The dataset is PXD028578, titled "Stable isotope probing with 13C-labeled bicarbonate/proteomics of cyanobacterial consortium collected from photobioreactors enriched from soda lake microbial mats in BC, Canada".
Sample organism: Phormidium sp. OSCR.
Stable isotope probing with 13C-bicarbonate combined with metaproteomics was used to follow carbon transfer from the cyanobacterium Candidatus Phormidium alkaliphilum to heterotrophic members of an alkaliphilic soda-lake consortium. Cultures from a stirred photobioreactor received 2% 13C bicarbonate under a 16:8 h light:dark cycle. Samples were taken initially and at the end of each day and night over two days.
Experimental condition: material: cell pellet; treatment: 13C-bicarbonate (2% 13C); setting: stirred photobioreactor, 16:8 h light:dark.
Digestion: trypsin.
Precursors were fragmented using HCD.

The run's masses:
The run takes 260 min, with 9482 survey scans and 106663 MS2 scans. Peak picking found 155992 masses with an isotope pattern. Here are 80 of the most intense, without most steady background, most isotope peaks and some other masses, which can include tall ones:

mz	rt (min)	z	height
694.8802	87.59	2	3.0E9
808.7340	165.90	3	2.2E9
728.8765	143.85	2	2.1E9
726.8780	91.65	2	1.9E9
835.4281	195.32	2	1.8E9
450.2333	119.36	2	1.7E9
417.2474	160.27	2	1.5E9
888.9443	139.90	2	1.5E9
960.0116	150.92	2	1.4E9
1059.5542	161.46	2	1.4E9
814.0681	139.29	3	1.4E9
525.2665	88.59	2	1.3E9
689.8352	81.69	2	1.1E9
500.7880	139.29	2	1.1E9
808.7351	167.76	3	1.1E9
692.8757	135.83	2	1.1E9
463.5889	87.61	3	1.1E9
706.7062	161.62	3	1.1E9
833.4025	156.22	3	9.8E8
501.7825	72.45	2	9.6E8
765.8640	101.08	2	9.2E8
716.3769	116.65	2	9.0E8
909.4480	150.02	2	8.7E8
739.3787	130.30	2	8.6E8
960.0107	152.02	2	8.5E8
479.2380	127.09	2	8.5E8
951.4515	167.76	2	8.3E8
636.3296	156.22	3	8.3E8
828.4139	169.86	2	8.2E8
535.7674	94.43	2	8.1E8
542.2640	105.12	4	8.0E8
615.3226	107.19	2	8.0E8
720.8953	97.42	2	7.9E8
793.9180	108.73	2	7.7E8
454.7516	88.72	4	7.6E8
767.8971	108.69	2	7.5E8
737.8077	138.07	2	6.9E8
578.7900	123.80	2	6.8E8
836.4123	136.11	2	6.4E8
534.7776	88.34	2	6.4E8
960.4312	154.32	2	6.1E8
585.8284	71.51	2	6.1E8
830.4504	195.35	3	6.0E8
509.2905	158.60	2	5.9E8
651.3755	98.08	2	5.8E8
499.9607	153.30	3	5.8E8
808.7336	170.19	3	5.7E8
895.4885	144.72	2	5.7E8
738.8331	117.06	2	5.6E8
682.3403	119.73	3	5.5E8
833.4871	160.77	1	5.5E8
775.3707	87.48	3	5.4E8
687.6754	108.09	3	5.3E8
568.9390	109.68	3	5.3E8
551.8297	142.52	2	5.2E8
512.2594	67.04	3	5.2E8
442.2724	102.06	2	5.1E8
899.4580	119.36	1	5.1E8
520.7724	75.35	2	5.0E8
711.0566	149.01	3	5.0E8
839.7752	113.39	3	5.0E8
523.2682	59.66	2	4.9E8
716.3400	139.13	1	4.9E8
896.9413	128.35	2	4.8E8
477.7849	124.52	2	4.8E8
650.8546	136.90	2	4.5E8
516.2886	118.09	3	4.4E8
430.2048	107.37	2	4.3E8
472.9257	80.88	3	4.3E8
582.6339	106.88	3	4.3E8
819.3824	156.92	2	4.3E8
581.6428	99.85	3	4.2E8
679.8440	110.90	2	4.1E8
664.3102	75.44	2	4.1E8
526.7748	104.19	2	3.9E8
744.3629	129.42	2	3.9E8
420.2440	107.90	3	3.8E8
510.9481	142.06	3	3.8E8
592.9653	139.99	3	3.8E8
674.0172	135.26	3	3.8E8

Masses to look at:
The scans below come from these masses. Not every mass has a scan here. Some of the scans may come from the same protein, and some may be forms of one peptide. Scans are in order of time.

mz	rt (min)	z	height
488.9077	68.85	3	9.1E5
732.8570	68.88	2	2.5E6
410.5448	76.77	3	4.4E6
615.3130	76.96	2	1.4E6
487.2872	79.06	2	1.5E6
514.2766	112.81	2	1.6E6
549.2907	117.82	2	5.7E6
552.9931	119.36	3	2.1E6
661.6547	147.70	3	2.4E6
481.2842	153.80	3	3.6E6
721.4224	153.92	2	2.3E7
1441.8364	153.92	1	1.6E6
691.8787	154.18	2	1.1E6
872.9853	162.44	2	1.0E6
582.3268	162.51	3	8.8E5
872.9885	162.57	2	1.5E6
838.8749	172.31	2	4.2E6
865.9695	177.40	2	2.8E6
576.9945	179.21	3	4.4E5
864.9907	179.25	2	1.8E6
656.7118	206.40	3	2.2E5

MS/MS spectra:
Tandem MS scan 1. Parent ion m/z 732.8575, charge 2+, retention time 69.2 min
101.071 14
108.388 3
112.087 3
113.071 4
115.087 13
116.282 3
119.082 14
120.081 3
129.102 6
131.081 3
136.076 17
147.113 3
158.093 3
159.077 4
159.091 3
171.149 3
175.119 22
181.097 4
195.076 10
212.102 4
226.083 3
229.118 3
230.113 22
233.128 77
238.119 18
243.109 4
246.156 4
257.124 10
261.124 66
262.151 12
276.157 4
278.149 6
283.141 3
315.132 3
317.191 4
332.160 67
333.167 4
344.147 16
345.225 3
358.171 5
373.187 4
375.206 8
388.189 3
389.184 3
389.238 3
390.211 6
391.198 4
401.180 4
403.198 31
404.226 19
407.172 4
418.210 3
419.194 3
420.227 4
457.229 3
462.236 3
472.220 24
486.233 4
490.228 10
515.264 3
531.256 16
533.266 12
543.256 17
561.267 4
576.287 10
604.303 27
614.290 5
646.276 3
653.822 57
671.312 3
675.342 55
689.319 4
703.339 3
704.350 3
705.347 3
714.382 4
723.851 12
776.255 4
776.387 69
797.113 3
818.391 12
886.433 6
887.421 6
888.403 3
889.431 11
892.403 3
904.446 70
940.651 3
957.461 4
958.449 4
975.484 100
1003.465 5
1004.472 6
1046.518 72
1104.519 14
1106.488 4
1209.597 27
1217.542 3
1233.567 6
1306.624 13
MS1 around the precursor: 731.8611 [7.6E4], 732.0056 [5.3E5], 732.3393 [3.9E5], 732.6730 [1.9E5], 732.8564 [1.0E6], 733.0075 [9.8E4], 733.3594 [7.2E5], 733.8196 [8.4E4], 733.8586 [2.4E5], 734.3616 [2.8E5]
Matches:
  GTPYAAQTAAESAAR 0.99
Explained peaks: {"y1": 175.119, "y2": 246.156, "y3": 317.191, "y4": 404.226, "y5": 533.266, "y6": 604.303, "y7": 675.342, "y8": 776.387, "y9": 904.446, "y10": 975.484, "y11": 1046.518, "y12": 1209.597, "y13": 1306.624, "y13^2": 653.822, "y14^2": 704.350, "b2": 159.077, "b4": 419.194, "b5": 490.228, "b6": 561.267, "b7": 689.319, "y1-NH3": 158.093, "y9-H2O": 886.433, "y9-NH3": 887.421, "y10-H2O": 957.461, "y10-NH3": 958.449, "b3-H2O": 238.119, "b4-H2O": 401.180, "b5-H2O": 472.220, "b6-H2O": 543.256, "b7-H2O": 671.312, "a2": 131.081, "a4": 391.198, "a5": 462.236, "prec-H2O^2": 723.851, "int(PY-CO)": 233.128, "int(PY)": 261.124, "int(PYA)": 332.160, "int(PYAA)": 403.198, "int(PYAAQ)": 531.256, "imm(Q)": 101.071, "imm(R-NH3)": 112.087, "imm(Y)": 136.076}
Probably co-isolated: TQQQYNQAQTNANQWQSR, 3+, precursor 732.00. Ions: b2 230.113, y2 262.151, b3 358.171, y3 390.211, b4 486.233, y4 576.287, y6 818.391, y7 889.431, y8 1003.465, y9 1104.519

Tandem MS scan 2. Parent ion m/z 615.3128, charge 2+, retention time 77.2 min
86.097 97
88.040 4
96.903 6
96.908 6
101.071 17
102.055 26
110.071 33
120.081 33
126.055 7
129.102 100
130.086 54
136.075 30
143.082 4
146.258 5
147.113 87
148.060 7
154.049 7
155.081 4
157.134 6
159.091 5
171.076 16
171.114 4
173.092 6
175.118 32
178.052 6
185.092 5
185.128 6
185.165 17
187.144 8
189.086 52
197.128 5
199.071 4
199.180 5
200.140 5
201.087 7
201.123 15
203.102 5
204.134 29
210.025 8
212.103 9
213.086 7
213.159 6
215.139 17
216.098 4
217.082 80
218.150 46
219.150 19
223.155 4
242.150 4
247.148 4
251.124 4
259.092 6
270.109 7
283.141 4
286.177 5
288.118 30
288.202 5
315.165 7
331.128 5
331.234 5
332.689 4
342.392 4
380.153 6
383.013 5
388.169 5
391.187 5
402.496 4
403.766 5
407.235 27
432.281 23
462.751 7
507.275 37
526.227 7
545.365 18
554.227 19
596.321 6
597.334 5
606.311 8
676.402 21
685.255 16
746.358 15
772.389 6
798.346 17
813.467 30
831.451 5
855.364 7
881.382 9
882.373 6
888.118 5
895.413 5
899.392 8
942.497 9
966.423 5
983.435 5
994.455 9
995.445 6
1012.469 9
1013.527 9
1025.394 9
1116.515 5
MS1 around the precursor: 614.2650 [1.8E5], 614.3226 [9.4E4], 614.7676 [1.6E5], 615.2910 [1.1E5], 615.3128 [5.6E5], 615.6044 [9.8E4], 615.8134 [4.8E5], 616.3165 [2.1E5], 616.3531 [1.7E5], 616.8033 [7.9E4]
Matches:
  SEAEHMITLAK 0.99
Explained peaks: {"y1": 147.113, "y2": 218.150, "y3": 331.234, "y4": 432.281, "y5": 545.365, "y6": 676.402, "y7": 813.467, "y7^2": 407.235, "y8": 942.497, "y9": 1013.527, "y9^2": 507.275, "b2": 217.082, "b3": 288.118, "b5": 554.227, "b6": 685.255, "b7": 798.346, "b8": 899.392, "b9": 1012.469, "y1-H2O": 129.102, "y1-NH3": 130.086, "y2-H2O": 200.140, "y2-NH3": 201.123, "y8-H2O^2": 462.751, "b2-H2O": 199.071, "b3-H2O": 270.109, "b8-H2O": 881.382, "b9-H2O": 994.455, "a2": 189.086, "a5": 526.227, "prec-H2O^2": 606.311, "int(LA-CO)": 157.134, "int(EA-CO)": 173.092, "int(LA)": 185.128, "int(IT-CO)": 187.144, "int(IT-H2O)": 197.128, "int(EA)": 201.087, "int(IT)": 215.139, "int(TLA)": 286.177, "imm(L/I)": 86.097, "imm(E)": 102.055, "imm(H)": 110.071}

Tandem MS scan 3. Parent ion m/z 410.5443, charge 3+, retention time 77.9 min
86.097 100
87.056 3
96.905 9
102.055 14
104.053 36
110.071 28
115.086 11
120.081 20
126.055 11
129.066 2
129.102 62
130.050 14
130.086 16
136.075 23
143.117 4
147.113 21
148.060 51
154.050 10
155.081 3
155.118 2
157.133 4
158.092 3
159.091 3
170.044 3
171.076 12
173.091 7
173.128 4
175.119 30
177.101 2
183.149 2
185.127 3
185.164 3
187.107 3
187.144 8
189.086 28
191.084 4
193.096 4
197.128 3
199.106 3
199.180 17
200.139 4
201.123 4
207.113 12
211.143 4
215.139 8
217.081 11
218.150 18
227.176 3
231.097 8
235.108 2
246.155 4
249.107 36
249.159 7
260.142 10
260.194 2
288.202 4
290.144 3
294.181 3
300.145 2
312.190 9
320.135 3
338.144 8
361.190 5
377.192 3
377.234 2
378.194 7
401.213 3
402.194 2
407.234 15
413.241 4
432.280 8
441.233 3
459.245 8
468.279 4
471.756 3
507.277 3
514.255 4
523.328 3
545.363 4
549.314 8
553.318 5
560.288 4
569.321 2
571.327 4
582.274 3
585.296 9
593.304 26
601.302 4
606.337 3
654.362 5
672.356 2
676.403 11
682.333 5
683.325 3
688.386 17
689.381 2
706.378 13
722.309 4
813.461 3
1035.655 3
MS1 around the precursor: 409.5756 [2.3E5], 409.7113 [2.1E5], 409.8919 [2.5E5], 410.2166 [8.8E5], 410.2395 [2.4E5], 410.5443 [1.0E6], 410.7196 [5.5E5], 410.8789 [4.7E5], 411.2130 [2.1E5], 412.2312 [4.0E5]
The same neutral mass as scan 2, at another charge. Recurring here: scan 2's y1, y2, y4, y5, y6, y7, y7^2 and y9^2.
Matches:
  SEAEHMITLAK 0.99
Explained peaks: {"y1": 147.113, "y2": 218.150, "y4": 432.280, "y5": 545.363, "y6": 676.403, "y7": 813.461, "y7^2": 407.234, "y8^2": 471.756, "y9^2": 507.277, "b2": 217.081, "y1-H2O": 129.102, "y1-NH3": 130.086, "y2-H2O": 200.139, "y2-NH3": 201.123, "a2": 189.086, "int(AEH-H2O)": 320.135, "int(AEH)": 338.144, "imm(L/I)": 86.097, "imm(E)": 102.055, "imm(M)": 104.053, "imm(H)": 110.071}

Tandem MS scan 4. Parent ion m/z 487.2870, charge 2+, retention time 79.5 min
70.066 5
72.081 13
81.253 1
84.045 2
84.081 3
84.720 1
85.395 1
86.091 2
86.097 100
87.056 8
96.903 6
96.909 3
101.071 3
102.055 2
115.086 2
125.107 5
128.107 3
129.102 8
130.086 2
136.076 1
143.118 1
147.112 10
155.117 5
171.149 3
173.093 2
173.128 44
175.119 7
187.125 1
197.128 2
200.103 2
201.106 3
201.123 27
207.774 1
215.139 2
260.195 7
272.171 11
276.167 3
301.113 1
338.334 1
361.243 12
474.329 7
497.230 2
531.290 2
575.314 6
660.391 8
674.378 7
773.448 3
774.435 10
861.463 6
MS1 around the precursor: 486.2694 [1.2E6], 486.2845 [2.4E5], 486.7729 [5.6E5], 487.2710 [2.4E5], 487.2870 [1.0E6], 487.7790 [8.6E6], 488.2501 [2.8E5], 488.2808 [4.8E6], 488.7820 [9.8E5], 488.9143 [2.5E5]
Matches:
  TVVVAVETR 0.98
Explained peaks: {"y1": 175.119, "y2": 276.167, "y5": 575.314, "y6": 674.378, "y7": 773.448, "b2": 201.123, "a2": 173.128, "imm(V)": 72.081, "imm(E-H2O)": 84.045, "imm(E)": 102.055}

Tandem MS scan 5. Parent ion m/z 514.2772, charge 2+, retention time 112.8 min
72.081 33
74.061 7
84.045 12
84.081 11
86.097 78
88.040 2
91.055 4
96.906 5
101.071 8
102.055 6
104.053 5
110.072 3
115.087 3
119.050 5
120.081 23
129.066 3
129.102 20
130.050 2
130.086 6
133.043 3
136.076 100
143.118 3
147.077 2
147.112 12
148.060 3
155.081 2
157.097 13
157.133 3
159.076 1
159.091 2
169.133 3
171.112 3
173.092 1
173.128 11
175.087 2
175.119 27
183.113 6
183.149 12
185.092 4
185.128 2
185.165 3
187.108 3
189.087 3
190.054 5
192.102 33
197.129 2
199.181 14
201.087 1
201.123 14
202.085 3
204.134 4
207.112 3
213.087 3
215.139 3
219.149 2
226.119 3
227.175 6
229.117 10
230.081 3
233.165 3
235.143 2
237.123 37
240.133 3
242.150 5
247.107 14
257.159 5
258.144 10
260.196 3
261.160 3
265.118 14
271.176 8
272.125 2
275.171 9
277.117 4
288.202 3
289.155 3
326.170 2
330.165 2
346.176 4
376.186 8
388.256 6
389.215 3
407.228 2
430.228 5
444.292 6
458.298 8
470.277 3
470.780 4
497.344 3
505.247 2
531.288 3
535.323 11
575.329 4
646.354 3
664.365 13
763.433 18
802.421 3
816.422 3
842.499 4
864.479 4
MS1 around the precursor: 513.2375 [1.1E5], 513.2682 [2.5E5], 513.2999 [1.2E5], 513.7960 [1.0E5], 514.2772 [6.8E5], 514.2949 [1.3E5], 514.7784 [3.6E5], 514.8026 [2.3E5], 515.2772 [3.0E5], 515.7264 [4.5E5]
Matches:
  YTVEFLQK 0.99
Source protein: Nitrogen regulatory protein P-II (Osc7112_0952, K9VBM2, Phormidium nigroviride)
Explained peaks: {"y1": 147.112, "y2": 275.171, "y3": 388.256, "y4": 535.323, "y5": 664.365, "y6": 763.433, "y7": 864.479, "b2": 265.118, "y1-H2O": 129.102, "y1-NH3": 130.086, "y2-H2O": 257.159, "y2-NH3": 258.144, "y5-H2O": 646.354, "b2-H2O": 247.107, "b3-H2O": 346.176, "a2": 237.123, "int(TV-CO)": 173.128, "int(TV-H2O)": 183.113, "int(TV)": 201.123, "int(VE)": 229.117, "int(FL-CO)": 233.165, "int(LQ)": 242.150, "int(FL)": 261.160, "int(EF)": 277.117, "int(TVE)": 330.165, "int(VEF)": 376.186, "int(FLQ)": 389.215, "imm(V)": 72.081, "imm(T)": 74.061, "imm(E-H2O)": 84.045, "imm(K-NH3)": 84.081, "imm(L/I)": 86.097, "imm(Q)": 101.071, "imm(E)": 102.055, "imm(F)": 120.081, "imm(Y)": 136.076}

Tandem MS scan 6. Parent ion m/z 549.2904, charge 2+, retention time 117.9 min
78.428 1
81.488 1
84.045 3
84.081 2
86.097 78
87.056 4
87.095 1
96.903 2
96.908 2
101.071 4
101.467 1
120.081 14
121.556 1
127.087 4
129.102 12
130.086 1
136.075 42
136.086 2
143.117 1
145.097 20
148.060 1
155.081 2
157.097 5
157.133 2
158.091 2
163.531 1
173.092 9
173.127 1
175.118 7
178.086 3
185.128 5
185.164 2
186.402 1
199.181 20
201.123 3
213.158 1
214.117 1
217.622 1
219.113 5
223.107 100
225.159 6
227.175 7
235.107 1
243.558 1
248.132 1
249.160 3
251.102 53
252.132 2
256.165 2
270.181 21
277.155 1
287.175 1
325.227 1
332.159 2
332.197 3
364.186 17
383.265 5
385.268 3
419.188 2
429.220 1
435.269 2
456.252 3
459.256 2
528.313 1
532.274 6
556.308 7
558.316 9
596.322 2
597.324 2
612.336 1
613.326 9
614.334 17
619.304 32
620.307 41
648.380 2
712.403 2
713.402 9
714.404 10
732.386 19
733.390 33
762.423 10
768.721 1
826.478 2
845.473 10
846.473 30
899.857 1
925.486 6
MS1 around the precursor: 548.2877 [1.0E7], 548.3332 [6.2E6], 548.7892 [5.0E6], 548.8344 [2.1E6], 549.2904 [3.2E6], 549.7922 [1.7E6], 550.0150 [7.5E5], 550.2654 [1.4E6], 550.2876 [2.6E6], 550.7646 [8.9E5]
Matches:
  TAYNVNLFR 0.55
Explained peaks: {"y1": 175.118, "y3": 435.269, "y5": 648.380, "y6": 762.423, "y7": 925.486, "b2": 173.092, "y1-NH3": 158.091, "b2-H2O": 155.081, "a2": 145.097, "imm(L/I)": 86.097, "imm(N)": 87.056, "imm(F)": 120.081, "imm(Y)": 136.075}
Probably co-isolated: GVLLVGPPGTGK, 2+, precursor 547.83. Ions: b2 157.097, b3 270.181, b4 383.265, y5 459.256, y6 556.308, y7 613.326

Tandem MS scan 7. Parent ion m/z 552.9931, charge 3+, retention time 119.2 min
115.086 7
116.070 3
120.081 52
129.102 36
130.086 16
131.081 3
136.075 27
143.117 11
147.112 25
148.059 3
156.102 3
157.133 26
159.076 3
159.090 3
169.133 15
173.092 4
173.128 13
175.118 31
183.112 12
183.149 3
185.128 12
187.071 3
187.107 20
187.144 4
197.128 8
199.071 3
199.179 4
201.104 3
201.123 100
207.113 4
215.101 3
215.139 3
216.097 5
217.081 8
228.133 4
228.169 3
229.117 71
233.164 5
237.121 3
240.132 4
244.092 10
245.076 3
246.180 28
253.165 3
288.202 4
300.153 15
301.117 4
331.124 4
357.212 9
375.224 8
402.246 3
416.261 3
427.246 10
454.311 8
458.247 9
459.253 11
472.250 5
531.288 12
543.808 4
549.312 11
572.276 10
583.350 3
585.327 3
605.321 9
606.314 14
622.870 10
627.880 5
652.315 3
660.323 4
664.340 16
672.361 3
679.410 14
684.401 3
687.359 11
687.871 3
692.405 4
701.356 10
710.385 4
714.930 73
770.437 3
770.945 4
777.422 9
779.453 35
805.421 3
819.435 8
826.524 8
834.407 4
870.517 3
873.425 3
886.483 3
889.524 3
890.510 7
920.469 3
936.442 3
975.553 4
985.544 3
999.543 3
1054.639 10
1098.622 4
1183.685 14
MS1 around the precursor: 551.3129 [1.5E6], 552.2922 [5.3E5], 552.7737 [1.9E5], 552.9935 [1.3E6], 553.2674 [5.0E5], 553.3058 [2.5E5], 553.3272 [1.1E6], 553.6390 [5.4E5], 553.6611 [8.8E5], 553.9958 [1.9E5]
Matches:
  VEAIIRPFKLDEVK 0.99
Source protein: Nitrogen regulatory protein P-II (Osc7112_0952, K9VBM2, Phormidium nigroviride)
Explained peaks: {"y1": 147.112, "y2": 246.180, "y3": 375.224, "y8": 975.553, "y10^2": 622.870, "y11^2": 679.410, "y12^2": 714.930, "y13^2": 779.453, "b2": 229.117, "b3": 300.153, "b9": 1054.639, "y1-H2O": 129.102, "y1-NH3": 130.086, "y2-H2O": 228.169, "y3-H2O": 357.212, "y5-H2O": 585.327, "y13-H2O^2": 770.437, "y13-NH3^2": 770.945, "a2": 201.123, "int(AI-CO)": 157.133, "int(AI)": 185.128, "int(DE-CO)": 217.081, "int(DE)": 245.076, "int(AIIR)": 454.311, "imm(F)": 120.081}

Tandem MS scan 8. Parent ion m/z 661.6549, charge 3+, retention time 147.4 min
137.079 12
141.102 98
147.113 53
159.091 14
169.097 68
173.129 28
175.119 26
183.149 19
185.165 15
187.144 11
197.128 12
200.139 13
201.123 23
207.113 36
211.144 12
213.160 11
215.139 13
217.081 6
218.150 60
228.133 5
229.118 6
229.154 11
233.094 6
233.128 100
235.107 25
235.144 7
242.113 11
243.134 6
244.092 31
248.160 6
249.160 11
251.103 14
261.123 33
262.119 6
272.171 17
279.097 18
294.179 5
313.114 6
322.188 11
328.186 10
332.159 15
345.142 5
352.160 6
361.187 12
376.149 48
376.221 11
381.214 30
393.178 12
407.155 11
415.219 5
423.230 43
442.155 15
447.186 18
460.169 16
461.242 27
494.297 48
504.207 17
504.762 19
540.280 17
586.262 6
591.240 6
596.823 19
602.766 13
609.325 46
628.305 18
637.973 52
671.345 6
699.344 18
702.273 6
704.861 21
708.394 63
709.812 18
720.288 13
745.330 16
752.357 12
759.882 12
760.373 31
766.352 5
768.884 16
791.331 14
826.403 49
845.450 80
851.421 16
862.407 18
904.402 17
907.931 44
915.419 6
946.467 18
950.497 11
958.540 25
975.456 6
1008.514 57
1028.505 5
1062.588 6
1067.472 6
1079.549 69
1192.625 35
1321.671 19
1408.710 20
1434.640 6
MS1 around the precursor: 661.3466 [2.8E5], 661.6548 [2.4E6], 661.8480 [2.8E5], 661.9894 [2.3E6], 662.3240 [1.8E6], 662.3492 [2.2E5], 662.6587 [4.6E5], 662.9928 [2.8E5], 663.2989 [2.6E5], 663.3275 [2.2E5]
Matches: not identified

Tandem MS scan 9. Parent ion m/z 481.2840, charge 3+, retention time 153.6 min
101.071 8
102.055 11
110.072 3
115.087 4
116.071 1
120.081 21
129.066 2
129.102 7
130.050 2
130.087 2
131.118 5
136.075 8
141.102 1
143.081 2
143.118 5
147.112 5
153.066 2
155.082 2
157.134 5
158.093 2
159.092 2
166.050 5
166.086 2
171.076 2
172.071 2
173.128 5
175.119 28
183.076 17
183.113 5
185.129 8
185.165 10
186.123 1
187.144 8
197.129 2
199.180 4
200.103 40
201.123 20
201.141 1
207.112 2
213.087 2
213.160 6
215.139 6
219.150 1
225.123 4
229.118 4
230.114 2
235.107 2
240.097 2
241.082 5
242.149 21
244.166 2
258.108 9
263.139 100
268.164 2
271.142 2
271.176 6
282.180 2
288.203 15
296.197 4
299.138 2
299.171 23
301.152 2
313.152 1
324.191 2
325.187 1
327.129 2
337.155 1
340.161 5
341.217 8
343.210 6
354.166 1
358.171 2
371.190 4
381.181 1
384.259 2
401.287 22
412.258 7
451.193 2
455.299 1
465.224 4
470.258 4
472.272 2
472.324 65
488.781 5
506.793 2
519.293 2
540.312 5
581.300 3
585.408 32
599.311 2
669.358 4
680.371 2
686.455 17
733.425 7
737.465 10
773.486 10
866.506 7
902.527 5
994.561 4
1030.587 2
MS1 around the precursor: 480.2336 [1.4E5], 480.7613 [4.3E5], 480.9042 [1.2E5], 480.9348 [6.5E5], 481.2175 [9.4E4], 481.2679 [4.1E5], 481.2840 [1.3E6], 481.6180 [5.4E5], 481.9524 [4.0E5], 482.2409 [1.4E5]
Matches:
  AQVLQESTLALLR 0.99
Source protein: DUF1517 domain-containing protein (Osc7112_2303, K9VHN7, Phormidium nigroviride)
Explained peaks: {"y1": 175.119, "y2": 288.203, "y3": 401.287, "y4": 472.324, "y5": 585.408, "y6": 686.455, "y7": 773.486, "y8": 902.527, "y9": 1030.587, "b2": 200.103, "b3": 299.171, "b4": 412.258, "b5": 540.312, "b6": 669.358, "y1-NH3": 158.093, "y3-NH3": 384.259, "y4-NH3": 455.299, "y9-H2O^2": 506.793, "b2-NH3": 183.076, "a3": 271.176, "int(LA-CO)": 157.134, "int(LA)": 185.129, "int(VL-CO)": 185.165, "int(TL-CO)": 187.144, "int(TL-H2O)": 197.129, "int(VL)": 213.160, "int(TL)": 215.139, "int(QE-CO)": 230.114, "int(QE-H2O)": 240.097, "int(LQ)": 242.149, "int(QE)": 258.108, "int(QVL)": 341.217, "int(LQE)": 371.190, "int(VLQE)": 470.258, "imm(Q)": 101.071, "imm(E)": 102.055}

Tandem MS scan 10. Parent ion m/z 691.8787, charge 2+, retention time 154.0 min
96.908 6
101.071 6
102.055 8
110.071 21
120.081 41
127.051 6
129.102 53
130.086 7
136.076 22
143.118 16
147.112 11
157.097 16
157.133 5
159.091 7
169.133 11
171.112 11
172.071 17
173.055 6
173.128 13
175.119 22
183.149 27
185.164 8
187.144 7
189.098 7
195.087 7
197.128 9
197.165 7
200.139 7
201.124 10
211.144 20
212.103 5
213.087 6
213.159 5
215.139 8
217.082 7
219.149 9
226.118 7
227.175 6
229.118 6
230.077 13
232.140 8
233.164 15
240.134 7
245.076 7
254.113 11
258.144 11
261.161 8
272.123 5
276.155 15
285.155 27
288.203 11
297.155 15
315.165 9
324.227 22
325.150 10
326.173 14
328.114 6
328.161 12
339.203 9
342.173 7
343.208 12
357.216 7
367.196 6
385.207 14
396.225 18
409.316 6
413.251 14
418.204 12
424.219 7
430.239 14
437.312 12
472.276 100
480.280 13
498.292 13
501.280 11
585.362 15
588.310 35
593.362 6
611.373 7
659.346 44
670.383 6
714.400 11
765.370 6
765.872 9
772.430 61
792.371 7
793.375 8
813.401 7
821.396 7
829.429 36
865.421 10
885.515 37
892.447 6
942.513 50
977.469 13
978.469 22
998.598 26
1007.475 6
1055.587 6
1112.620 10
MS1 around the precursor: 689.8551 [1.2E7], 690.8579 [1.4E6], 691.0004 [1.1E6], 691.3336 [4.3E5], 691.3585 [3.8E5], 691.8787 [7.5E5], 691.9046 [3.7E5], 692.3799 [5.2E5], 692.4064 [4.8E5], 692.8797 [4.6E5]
Matches: no peptide assigned
Some peaks fit a peptide that may have been co-isolated: SSPILILASASPAR, 2+, precursor 691.90. Ions: y1 175.119, b3 272.123, y3 343.208, b4 385.207, y4 430.239, b5 498.292, y5 501.280, y6 588.310, b6 611.373, y7 659.346, y8 772.430, y9 885.515, y10 998.598

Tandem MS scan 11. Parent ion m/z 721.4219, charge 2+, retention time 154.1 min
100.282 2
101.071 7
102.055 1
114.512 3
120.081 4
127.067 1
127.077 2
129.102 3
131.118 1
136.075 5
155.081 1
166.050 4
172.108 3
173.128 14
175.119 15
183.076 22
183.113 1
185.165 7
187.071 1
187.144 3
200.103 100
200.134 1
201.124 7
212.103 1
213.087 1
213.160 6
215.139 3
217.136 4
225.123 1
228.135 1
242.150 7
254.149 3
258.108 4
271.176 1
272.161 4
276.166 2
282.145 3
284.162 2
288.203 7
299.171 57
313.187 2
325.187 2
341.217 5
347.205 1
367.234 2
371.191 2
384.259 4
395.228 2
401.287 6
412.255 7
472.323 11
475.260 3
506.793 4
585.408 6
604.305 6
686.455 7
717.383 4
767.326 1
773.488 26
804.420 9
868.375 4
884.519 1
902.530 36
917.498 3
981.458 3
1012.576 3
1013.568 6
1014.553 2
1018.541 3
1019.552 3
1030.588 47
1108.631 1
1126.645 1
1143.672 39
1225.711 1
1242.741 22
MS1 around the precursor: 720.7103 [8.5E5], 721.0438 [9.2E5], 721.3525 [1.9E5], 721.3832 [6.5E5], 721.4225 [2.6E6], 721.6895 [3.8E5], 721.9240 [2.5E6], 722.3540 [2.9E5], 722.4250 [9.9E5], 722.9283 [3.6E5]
Same neutral mass as scan 9, in a different charge state and at about the same time. The peaks in common include scan 9's y2, y3, y4, y5, y6, y7, y8 and y9.
Matches:
  AQVLQESTLALLR 0.99
Source protein: DUF1517 domain-containing protein (Osc7112_2303, K9VHN7, Phormidium nigroviride)
Explained peaks: {"y1": 175.119, "y2": 288.203, "y3": 401.287, "y4": 472.323, "y5": 585.408, "y6": 686.455, "y7": 773.488, "y8": 902.530, "y9": 1030.588, "y10": 1143.672, "y11": 1242.741, "b2": 200.103, "b3": 299.171, "b4": 412.255, "y3-NH3": 384.259, "y8-H2O": 884.519, "y9-H2O": 1012.576, "y9-NH3": 1013.568, "y9-H2O^2": 506.793, "y10-NH3": 1126.645, "y11-NH3": 1225.711, "b2-NH3": 183.076, "b3-NH3": 282.145, "b4-NH3": 395.228, "a2": 172.108, "a3": 271.176, "int(VL-CO)": 185.165, "int(TL-CO)": 187.144, "int(VL)": 213.160, "int(TL)": 215.139, "int(QV)": 228.135, "int(LQ)": 242.150, "int(QE)": 258.108, "int(QVL)": 341.217, "int(LQE)": 371.191, "imm(Q)": 101.071, "imm(E)": 102.055}

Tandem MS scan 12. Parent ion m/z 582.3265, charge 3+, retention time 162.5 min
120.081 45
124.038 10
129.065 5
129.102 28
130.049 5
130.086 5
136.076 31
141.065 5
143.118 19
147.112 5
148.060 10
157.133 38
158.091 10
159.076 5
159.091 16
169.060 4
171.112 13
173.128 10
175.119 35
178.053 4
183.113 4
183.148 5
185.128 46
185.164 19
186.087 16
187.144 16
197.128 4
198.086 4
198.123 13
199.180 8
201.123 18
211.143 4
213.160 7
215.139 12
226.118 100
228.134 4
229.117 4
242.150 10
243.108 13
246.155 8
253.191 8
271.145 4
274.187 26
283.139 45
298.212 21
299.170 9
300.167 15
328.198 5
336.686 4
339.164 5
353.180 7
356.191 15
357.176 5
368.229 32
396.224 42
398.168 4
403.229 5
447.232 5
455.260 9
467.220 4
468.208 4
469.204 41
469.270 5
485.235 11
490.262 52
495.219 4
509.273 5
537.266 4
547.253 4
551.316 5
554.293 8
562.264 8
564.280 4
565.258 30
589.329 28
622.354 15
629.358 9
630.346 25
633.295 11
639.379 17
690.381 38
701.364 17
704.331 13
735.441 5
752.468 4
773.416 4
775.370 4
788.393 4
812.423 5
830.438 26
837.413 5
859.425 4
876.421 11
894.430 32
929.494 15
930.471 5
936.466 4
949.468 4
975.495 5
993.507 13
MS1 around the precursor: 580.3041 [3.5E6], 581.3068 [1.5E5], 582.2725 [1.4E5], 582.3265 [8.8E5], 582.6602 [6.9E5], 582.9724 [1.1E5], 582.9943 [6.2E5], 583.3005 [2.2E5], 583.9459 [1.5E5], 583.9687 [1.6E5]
Matches:
  IALVNAGIVGM[+15.9949]TVSEVR 0.99
Source protein: Nitrogen regulatory protein P-II (Osc7112_0952, K9VBM2, Phormidium nigroviride)
Explained peaks: {"y1": 175.119, "y2": 274.187, "y3": 403.229, "y4": 490.262, "y5": 589.329, "y6": 690.381, "y7": 837.413, "y8": 894.430, "y9": 993.507, "b2": 185.128, "b3": 298.212, "b7": 639.379, "b8": 752.468, "y1-NH3": 158.091, "y6-H2O^2": 336.686, "y7-CH4SO": 773.416, "y8-CH4SO": 830.438, "y8-H2O": 876.421, "y9-H2O": 975.495, "b7-NH3": 622.354, "b8-NH3": 735.441, "a2": 157.133, "int(AGI)": 242.150, "int(NAG)": 243.108, "int(NAGI)": 356.191}

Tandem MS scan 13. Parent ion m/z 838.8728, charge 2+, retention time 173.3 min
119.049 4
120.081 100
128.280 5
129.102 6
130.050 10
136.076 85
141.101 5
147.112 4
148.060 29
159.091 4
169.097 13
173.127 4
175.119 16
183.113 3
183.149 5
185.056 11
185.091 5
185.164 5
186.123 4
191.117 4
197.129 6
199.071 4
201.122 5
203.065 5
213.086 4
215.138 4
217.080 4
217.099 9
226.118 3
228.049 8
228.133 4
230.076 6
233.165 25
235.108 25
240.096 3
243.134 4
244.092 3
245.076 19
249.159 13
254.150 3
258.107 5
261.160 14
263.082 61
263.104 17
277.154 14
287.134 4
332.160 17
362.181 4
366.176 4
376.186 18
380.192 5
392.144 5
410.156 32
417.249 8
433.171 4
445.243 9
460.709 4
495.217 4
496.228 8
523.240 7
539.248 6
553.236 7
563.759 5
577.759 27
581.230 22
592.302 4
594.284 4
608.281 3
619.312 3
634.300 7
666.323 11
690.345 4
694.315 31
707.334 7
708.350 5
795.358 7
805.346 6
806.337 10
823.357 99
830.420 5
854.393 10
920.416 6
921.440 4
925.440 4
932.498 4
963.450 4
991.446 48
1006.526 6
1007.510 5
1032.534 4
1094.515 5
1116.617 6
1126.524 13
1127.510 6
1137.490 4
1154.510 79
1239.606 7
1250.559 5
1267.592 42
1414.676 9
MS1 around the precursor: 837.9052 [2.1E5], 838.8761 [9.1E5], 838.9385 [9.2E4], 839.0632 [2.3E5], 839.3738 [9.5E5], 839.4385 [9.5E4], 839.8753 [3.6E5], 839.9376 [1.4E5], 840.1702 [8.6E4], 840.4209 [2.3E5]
Matches:
  NDVDHLEPAYLFDE 0.99
Explained peaks: {"y1": 148.060, "y3": 410.156, "y4": 523.240, "y7": 854.393, "b2": 230.076, "b5": 581.230, "b6": 694.315, "b7": 823.357, "b8": 920.416, "b8^2": 460.709, "b9": 991.446, "b9^2": 496.228, "b10": 1154.510, "b10^2": 577.759, "b11": 1267.592, "b11^2": 634.300, "b12": 1414.676, "y1-H2O": 130.050, "y2-H2O": 245.076, "y3-H2O": 392.144, "b7-H2O": 805.346, "b7-NH3": 806.337, "b10-NH3": 1137.490, "b11-NH3": 1250.559, "a5": 553.236, "a6": 666.323, "a7": 795.358, "a9": 963.450, "a11": 1239.606, "int(PA-CO)": 141.101, "int(PA)": 169.097, "int(LE-CO)": 215.138, "int(LF-CO)": 233.165, "int(AY)": 235.108, "int(LE)": 243.134, "int(YL-CO)": 249.159, "int(LF)": 261.160, "int(FD)": 263.104, "int(YL)": 277.154, "int(PAY)": 332.160, "int(HLE-H2O)": 362.181, "int(DHL)": 366.176, "int(LFD)": 376.186, "int(HLE)": 380.192, "int(PAYL)": 445.243, "int(DHLE)": 495.217, "int(YLFD)": 539.248, "imm(F)": 120.081, "imm(Y)": 136.076}

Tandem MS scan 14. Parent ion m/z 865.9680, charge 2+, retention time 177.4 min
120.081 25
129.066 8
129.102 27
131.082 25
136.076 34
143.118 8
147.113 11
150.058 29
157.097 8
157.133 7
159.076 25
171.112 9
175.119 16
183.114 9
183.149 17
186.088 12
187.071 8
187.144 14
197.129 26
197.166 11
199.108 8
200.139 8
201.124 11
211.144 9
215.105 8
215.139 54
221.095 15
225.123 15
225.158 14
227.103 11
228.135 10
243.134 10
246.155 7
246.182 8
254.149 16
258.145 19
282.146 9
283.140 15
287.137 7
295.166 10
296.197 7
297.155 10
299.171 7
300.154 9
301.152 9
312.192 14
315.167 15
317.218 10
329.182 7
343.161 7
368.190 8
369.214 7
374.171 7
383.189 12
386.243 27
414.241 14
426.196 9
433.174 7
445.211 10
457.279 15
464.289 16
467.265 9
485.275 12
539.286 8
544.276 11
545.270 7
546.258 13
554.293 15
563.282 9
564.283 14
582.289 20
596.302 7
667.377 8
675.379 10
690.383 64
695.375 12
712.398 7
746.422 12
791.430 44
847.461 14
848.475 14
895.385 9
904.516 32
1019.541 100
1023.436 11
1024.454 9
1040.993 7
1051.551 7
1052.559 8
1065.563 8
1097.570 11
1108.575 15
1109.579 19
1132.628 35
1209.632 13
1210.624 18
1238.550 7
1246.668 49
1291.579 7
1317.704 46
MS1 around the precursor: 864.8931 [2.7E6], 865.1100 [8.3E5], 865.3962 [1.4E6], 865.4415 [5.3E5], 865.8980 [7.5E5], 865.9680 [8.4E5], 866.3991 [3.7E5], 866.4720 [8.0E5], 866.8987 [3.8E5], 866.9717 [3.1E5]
Matches:
  GVSGLANIDITPEFAVK 0.99
Explained peaks: {"y1": 147.113, "y2": 246.182, "y3": 317.218, "y4": 464.289, "y6": 690.383, "y7": 791.430, "y8": 904.516, "y9": 1019.541, "y10": 1132.628, "y11": 1246.668, "y12": 1317.704, "b2": 157.097, "b4": 301.152, "b6": 485.275, "b8": 712.398, "b4-H2O": 283.140, "b6-H2O": 467.265, "b7-NH3": 582.289, "b8-NH3": 695.375, "a2": 129.102, "a6": 457.279, "int(SGL)": 258.145, "int(LAN)": 299.171, "int(ITP)": 312.192, "int(SGLA)": 329.182, "int(NID)": 343.161, "int(PEF)": 374.171, "int(PEFA)": 445.211, "int(PEFAV)": 544.276, "imm(F)": 120.081}
Probably co-isolated: EIGTPIIM[+15.9949]HDFLTGGFTANTTLAR, 3+, precursor 864.78. Ions: y1 175.119, b2 243.134, y2 246.155, b3 300.154, y6 675.379, y7 746.422, y8 847.461, y10 1051.551, y11 1108.575, y12 1209.632

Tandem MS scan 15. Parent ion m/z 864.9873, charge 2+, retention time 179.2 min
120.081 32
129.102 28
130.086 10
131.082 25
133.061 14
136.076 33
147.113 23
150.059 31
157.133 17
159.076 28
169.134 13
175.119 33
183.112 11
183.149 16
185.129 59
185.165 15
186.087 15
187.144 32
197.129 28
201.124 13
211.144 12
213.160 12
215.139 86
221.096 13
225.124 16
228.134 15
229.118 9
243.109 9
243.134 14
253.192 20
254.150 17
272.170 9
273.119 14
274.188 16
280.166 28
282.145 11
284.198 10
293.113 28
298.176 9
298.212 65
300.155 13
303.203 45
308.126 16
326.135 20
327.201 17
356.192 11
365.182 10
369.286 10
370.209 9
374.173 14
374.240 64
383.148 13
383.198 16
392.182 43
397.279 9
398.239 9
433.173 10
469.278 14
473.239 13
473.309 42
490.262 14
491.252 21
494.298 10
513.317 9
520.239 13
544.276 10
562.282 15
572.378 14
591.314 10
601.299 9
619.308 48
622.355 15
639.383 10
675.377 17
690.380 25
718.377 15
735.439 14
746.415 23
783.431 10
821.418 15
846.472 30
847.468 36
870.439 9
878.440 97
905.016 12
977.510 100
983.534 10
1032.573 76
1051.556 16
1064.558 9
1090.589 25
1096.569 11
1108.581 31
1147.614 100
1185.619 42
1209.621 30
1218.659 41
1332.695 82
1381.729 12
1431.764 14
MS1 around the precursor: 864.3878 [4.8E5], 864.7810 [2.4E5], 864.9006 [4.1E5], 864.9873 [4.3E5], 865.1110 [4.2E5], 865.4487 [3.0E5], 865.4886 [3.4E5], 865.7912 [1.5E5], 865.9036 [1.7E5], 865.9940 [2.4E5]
Against scan 12, this peptide measures about 16.00 Da lighter. Recurring here: scan 12's b2, b3, b7, y1, y2, y4 and y6. Shifted by that mass: scan 12's y7 to 821.418, y8 to 878.440, y9 to 977.510.
Matches:
  IALVNAGIVGMTVSEVR 0.99
Source protein: Nitrogen regulatory protein P-II (Osc7112_0952, K9VBM2, Phormidium nigroviride)
Explained peaks: {"y1": 175.119, "y2": 274.188, "y4": 490.262, "y6": 690.380, "y7": 821.418, "y8": 878.440, "y9": 977.510, "y10": 1090.589, "y11": 1147.614, "y12": 1218.659, "y13": 1332.695, "y14": 1431.764, "b2": 185.129, "b3": 298.212, "b4": 397.279, "b7": 639.383, "y4-NH3": 473.239, "b5-NH3": 494.298, "b7-NH3": 622.355, "b8-NH3": 735.439, "a2": 157.133, "a4": 369.286, "int(NAG)": 243.109, "int(ALV)": 284.198, "int(LVN)": 327.201, "int(NAGI)": 356.192, "int(ALVN)": 398.239}
Probably co-isolated: EIGTPIIM[+15.9949]HDFLTGGFTANTTLAR, 3+, precursor 864.78. Ions: b2 243.134, b3 300.155, y6 675.377, y7 746.415, y8 847.468, y10 1051.556, y11 1108.581, y12 1209.621

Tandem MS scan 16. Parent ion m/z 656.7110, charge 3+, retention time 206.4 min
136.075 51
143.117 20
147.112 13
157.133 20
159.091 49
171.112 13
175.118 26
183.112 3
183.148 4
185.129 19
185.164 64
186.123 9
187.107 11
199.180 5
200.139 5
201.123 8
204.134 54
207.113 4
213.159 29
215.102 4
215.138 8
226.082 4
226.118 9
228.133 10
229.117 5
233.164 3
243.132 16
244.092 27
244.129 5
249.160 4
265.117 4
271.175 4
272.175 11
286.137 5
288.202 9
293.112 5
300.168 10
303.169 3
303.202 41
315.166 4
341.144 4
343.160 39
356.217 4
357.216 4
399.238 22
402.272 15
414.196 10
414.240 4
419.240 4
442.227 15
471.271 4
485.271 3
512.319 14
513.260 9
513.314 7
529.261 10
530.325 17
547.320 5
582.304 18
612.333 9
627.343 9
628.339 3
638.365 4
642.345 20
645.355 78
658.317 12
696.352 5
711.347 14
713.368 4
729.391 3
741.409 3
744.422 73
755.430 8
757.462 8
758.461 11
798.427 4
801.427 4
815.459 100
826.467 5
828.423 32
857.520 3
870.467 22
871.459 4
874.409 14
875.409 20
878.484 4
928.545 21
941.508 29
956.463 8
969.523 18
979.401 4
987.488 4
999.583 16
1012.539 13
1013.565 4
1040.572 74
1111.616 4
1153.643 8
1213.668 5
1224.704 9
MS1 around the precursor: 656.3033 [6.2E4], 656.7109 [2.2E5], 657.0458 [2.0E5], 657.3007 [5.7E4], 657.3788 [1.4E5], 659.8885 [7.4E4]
Matches:
  VLWLDKDVAIAVDQVVGK 0.99
Explained peaks: {"y1": 147.112, "y2": 204.134, "y3": 303.202, "y4": 402.272, "y5": 530.325, "y6": 645.355, "y7": 744.422, "y8": 815.459, "y9": 928.545, "y10": 999.583, "y12": 1213.668, "y16^2": 878.484, "b2": 213.159, "b3": 399.238, "b4": 512.319, "b5": 627.343, "b6": 755.430, "b7": 870.467, "b8": 969.523, "b8^2": 485.271, "b9": 1040.572, "b10": 1153.643, "b11": 1224.704, "y2-H2O": 186.123, "y2-NH3": 187.107, "y6-NH3": 628.339, "y8-NH3": 798.427, "a2": 185.164, "int(VA-CO)": 143.117, "int(AI-CO)": 157.133, "int(VA)": 171.112, "int(AI)": 185.129, "int(QV-CO)": 200.139, "int(LD-CO)": 201.123, "int(DV)": 215.102, "int(QV)": 228.133, "int(LD)": 229.117, "int(DQ)": 244.092, "int(DK)": 244.129, "int(LW-CO)": 272.175, "int(DVA)": 286.137, "int(LW)": 300.168, "int(VDQ)": 343.160, "int(AVDQ)": 414.196, "int(VDQV)": 442.227, "imm(W)": 159.091}

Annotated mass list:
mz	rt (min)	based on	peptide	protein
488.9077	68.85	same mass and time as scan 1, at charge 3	GTPYAAQTAAESAAR	-
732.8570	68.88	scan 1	GTPYAAQTAAESAAR	-
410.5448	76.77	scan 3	SEAEHMITLAK	-
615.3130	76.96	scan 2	SEAEHMITLAK	-
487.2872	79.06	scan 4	TVVVAVETR	-
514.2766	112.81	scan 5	YTVEFLQK	Nitrogen regulatory protein P-II (K9VBM2)
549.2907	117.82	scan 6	TAYNVNLFR (uncertain)	-
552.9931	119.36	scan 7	VEAIIRPFKLDEVK	Nitrogen regulatory protein P-II (K9VBM2)
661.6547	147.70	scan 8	no label	-
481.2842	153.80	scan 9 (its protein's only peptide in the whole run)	AQVLQESTLALLR	DUF1517 domain-containing protein (K9VHN7) (rests on one peptide)
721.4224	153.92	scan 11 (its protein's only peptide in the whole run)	AQVLQESTLALLR	DUF1517 domain-containing protein (K9VHN7) (rests on one peptide)
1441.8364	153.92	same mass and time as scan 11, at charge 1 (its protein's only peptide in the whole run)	AQVLQESTLALLR	DUF1517 domain-containing protein (K9VHN7) (rests on one peptide)
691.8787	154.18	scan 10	no label	-
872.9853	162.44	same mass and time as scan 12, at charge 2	IALVNAGIVGM[+15.9949]TVSEVR	Nitrogen regulatory protein P-II (K9VBM2)
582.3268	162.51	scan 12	IALVNAGIVGM[+15.9949]TVSEVR	Nitrogen regulatory protein P-II (K9VBM2)
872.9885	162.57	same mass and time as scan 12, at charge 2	IALVNAGIVGM[+15.9949]TVSEVR	Nitrogen regulatory protein P-II (K9VBM2)
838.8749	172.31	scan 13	NDVDHLEPAYLFDE	-
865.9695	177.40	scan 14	GVSGLANIDITPEFAVK	-
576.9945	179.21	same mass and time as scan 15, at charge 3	IALVNAGIVGMTVSEVR	Nitrogen regulatory protein P-II (K9VBM2)
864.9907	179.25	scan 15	IALVNAGIVGMTVSEVR	Nitrogen regulatory protein P-II (K9VBM2)
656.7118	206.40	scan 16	VLWLDKDVAIAVDQVVGK	-

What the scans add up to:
- Scans 5, 7, 12 and 15: 3 peptides of Nitrogen regulatory protein P-II (Osc7112_0952, K9VBM2, Phormidium nigroviride). These scans cover residues 22-52 and 69-76 of its 130 residues.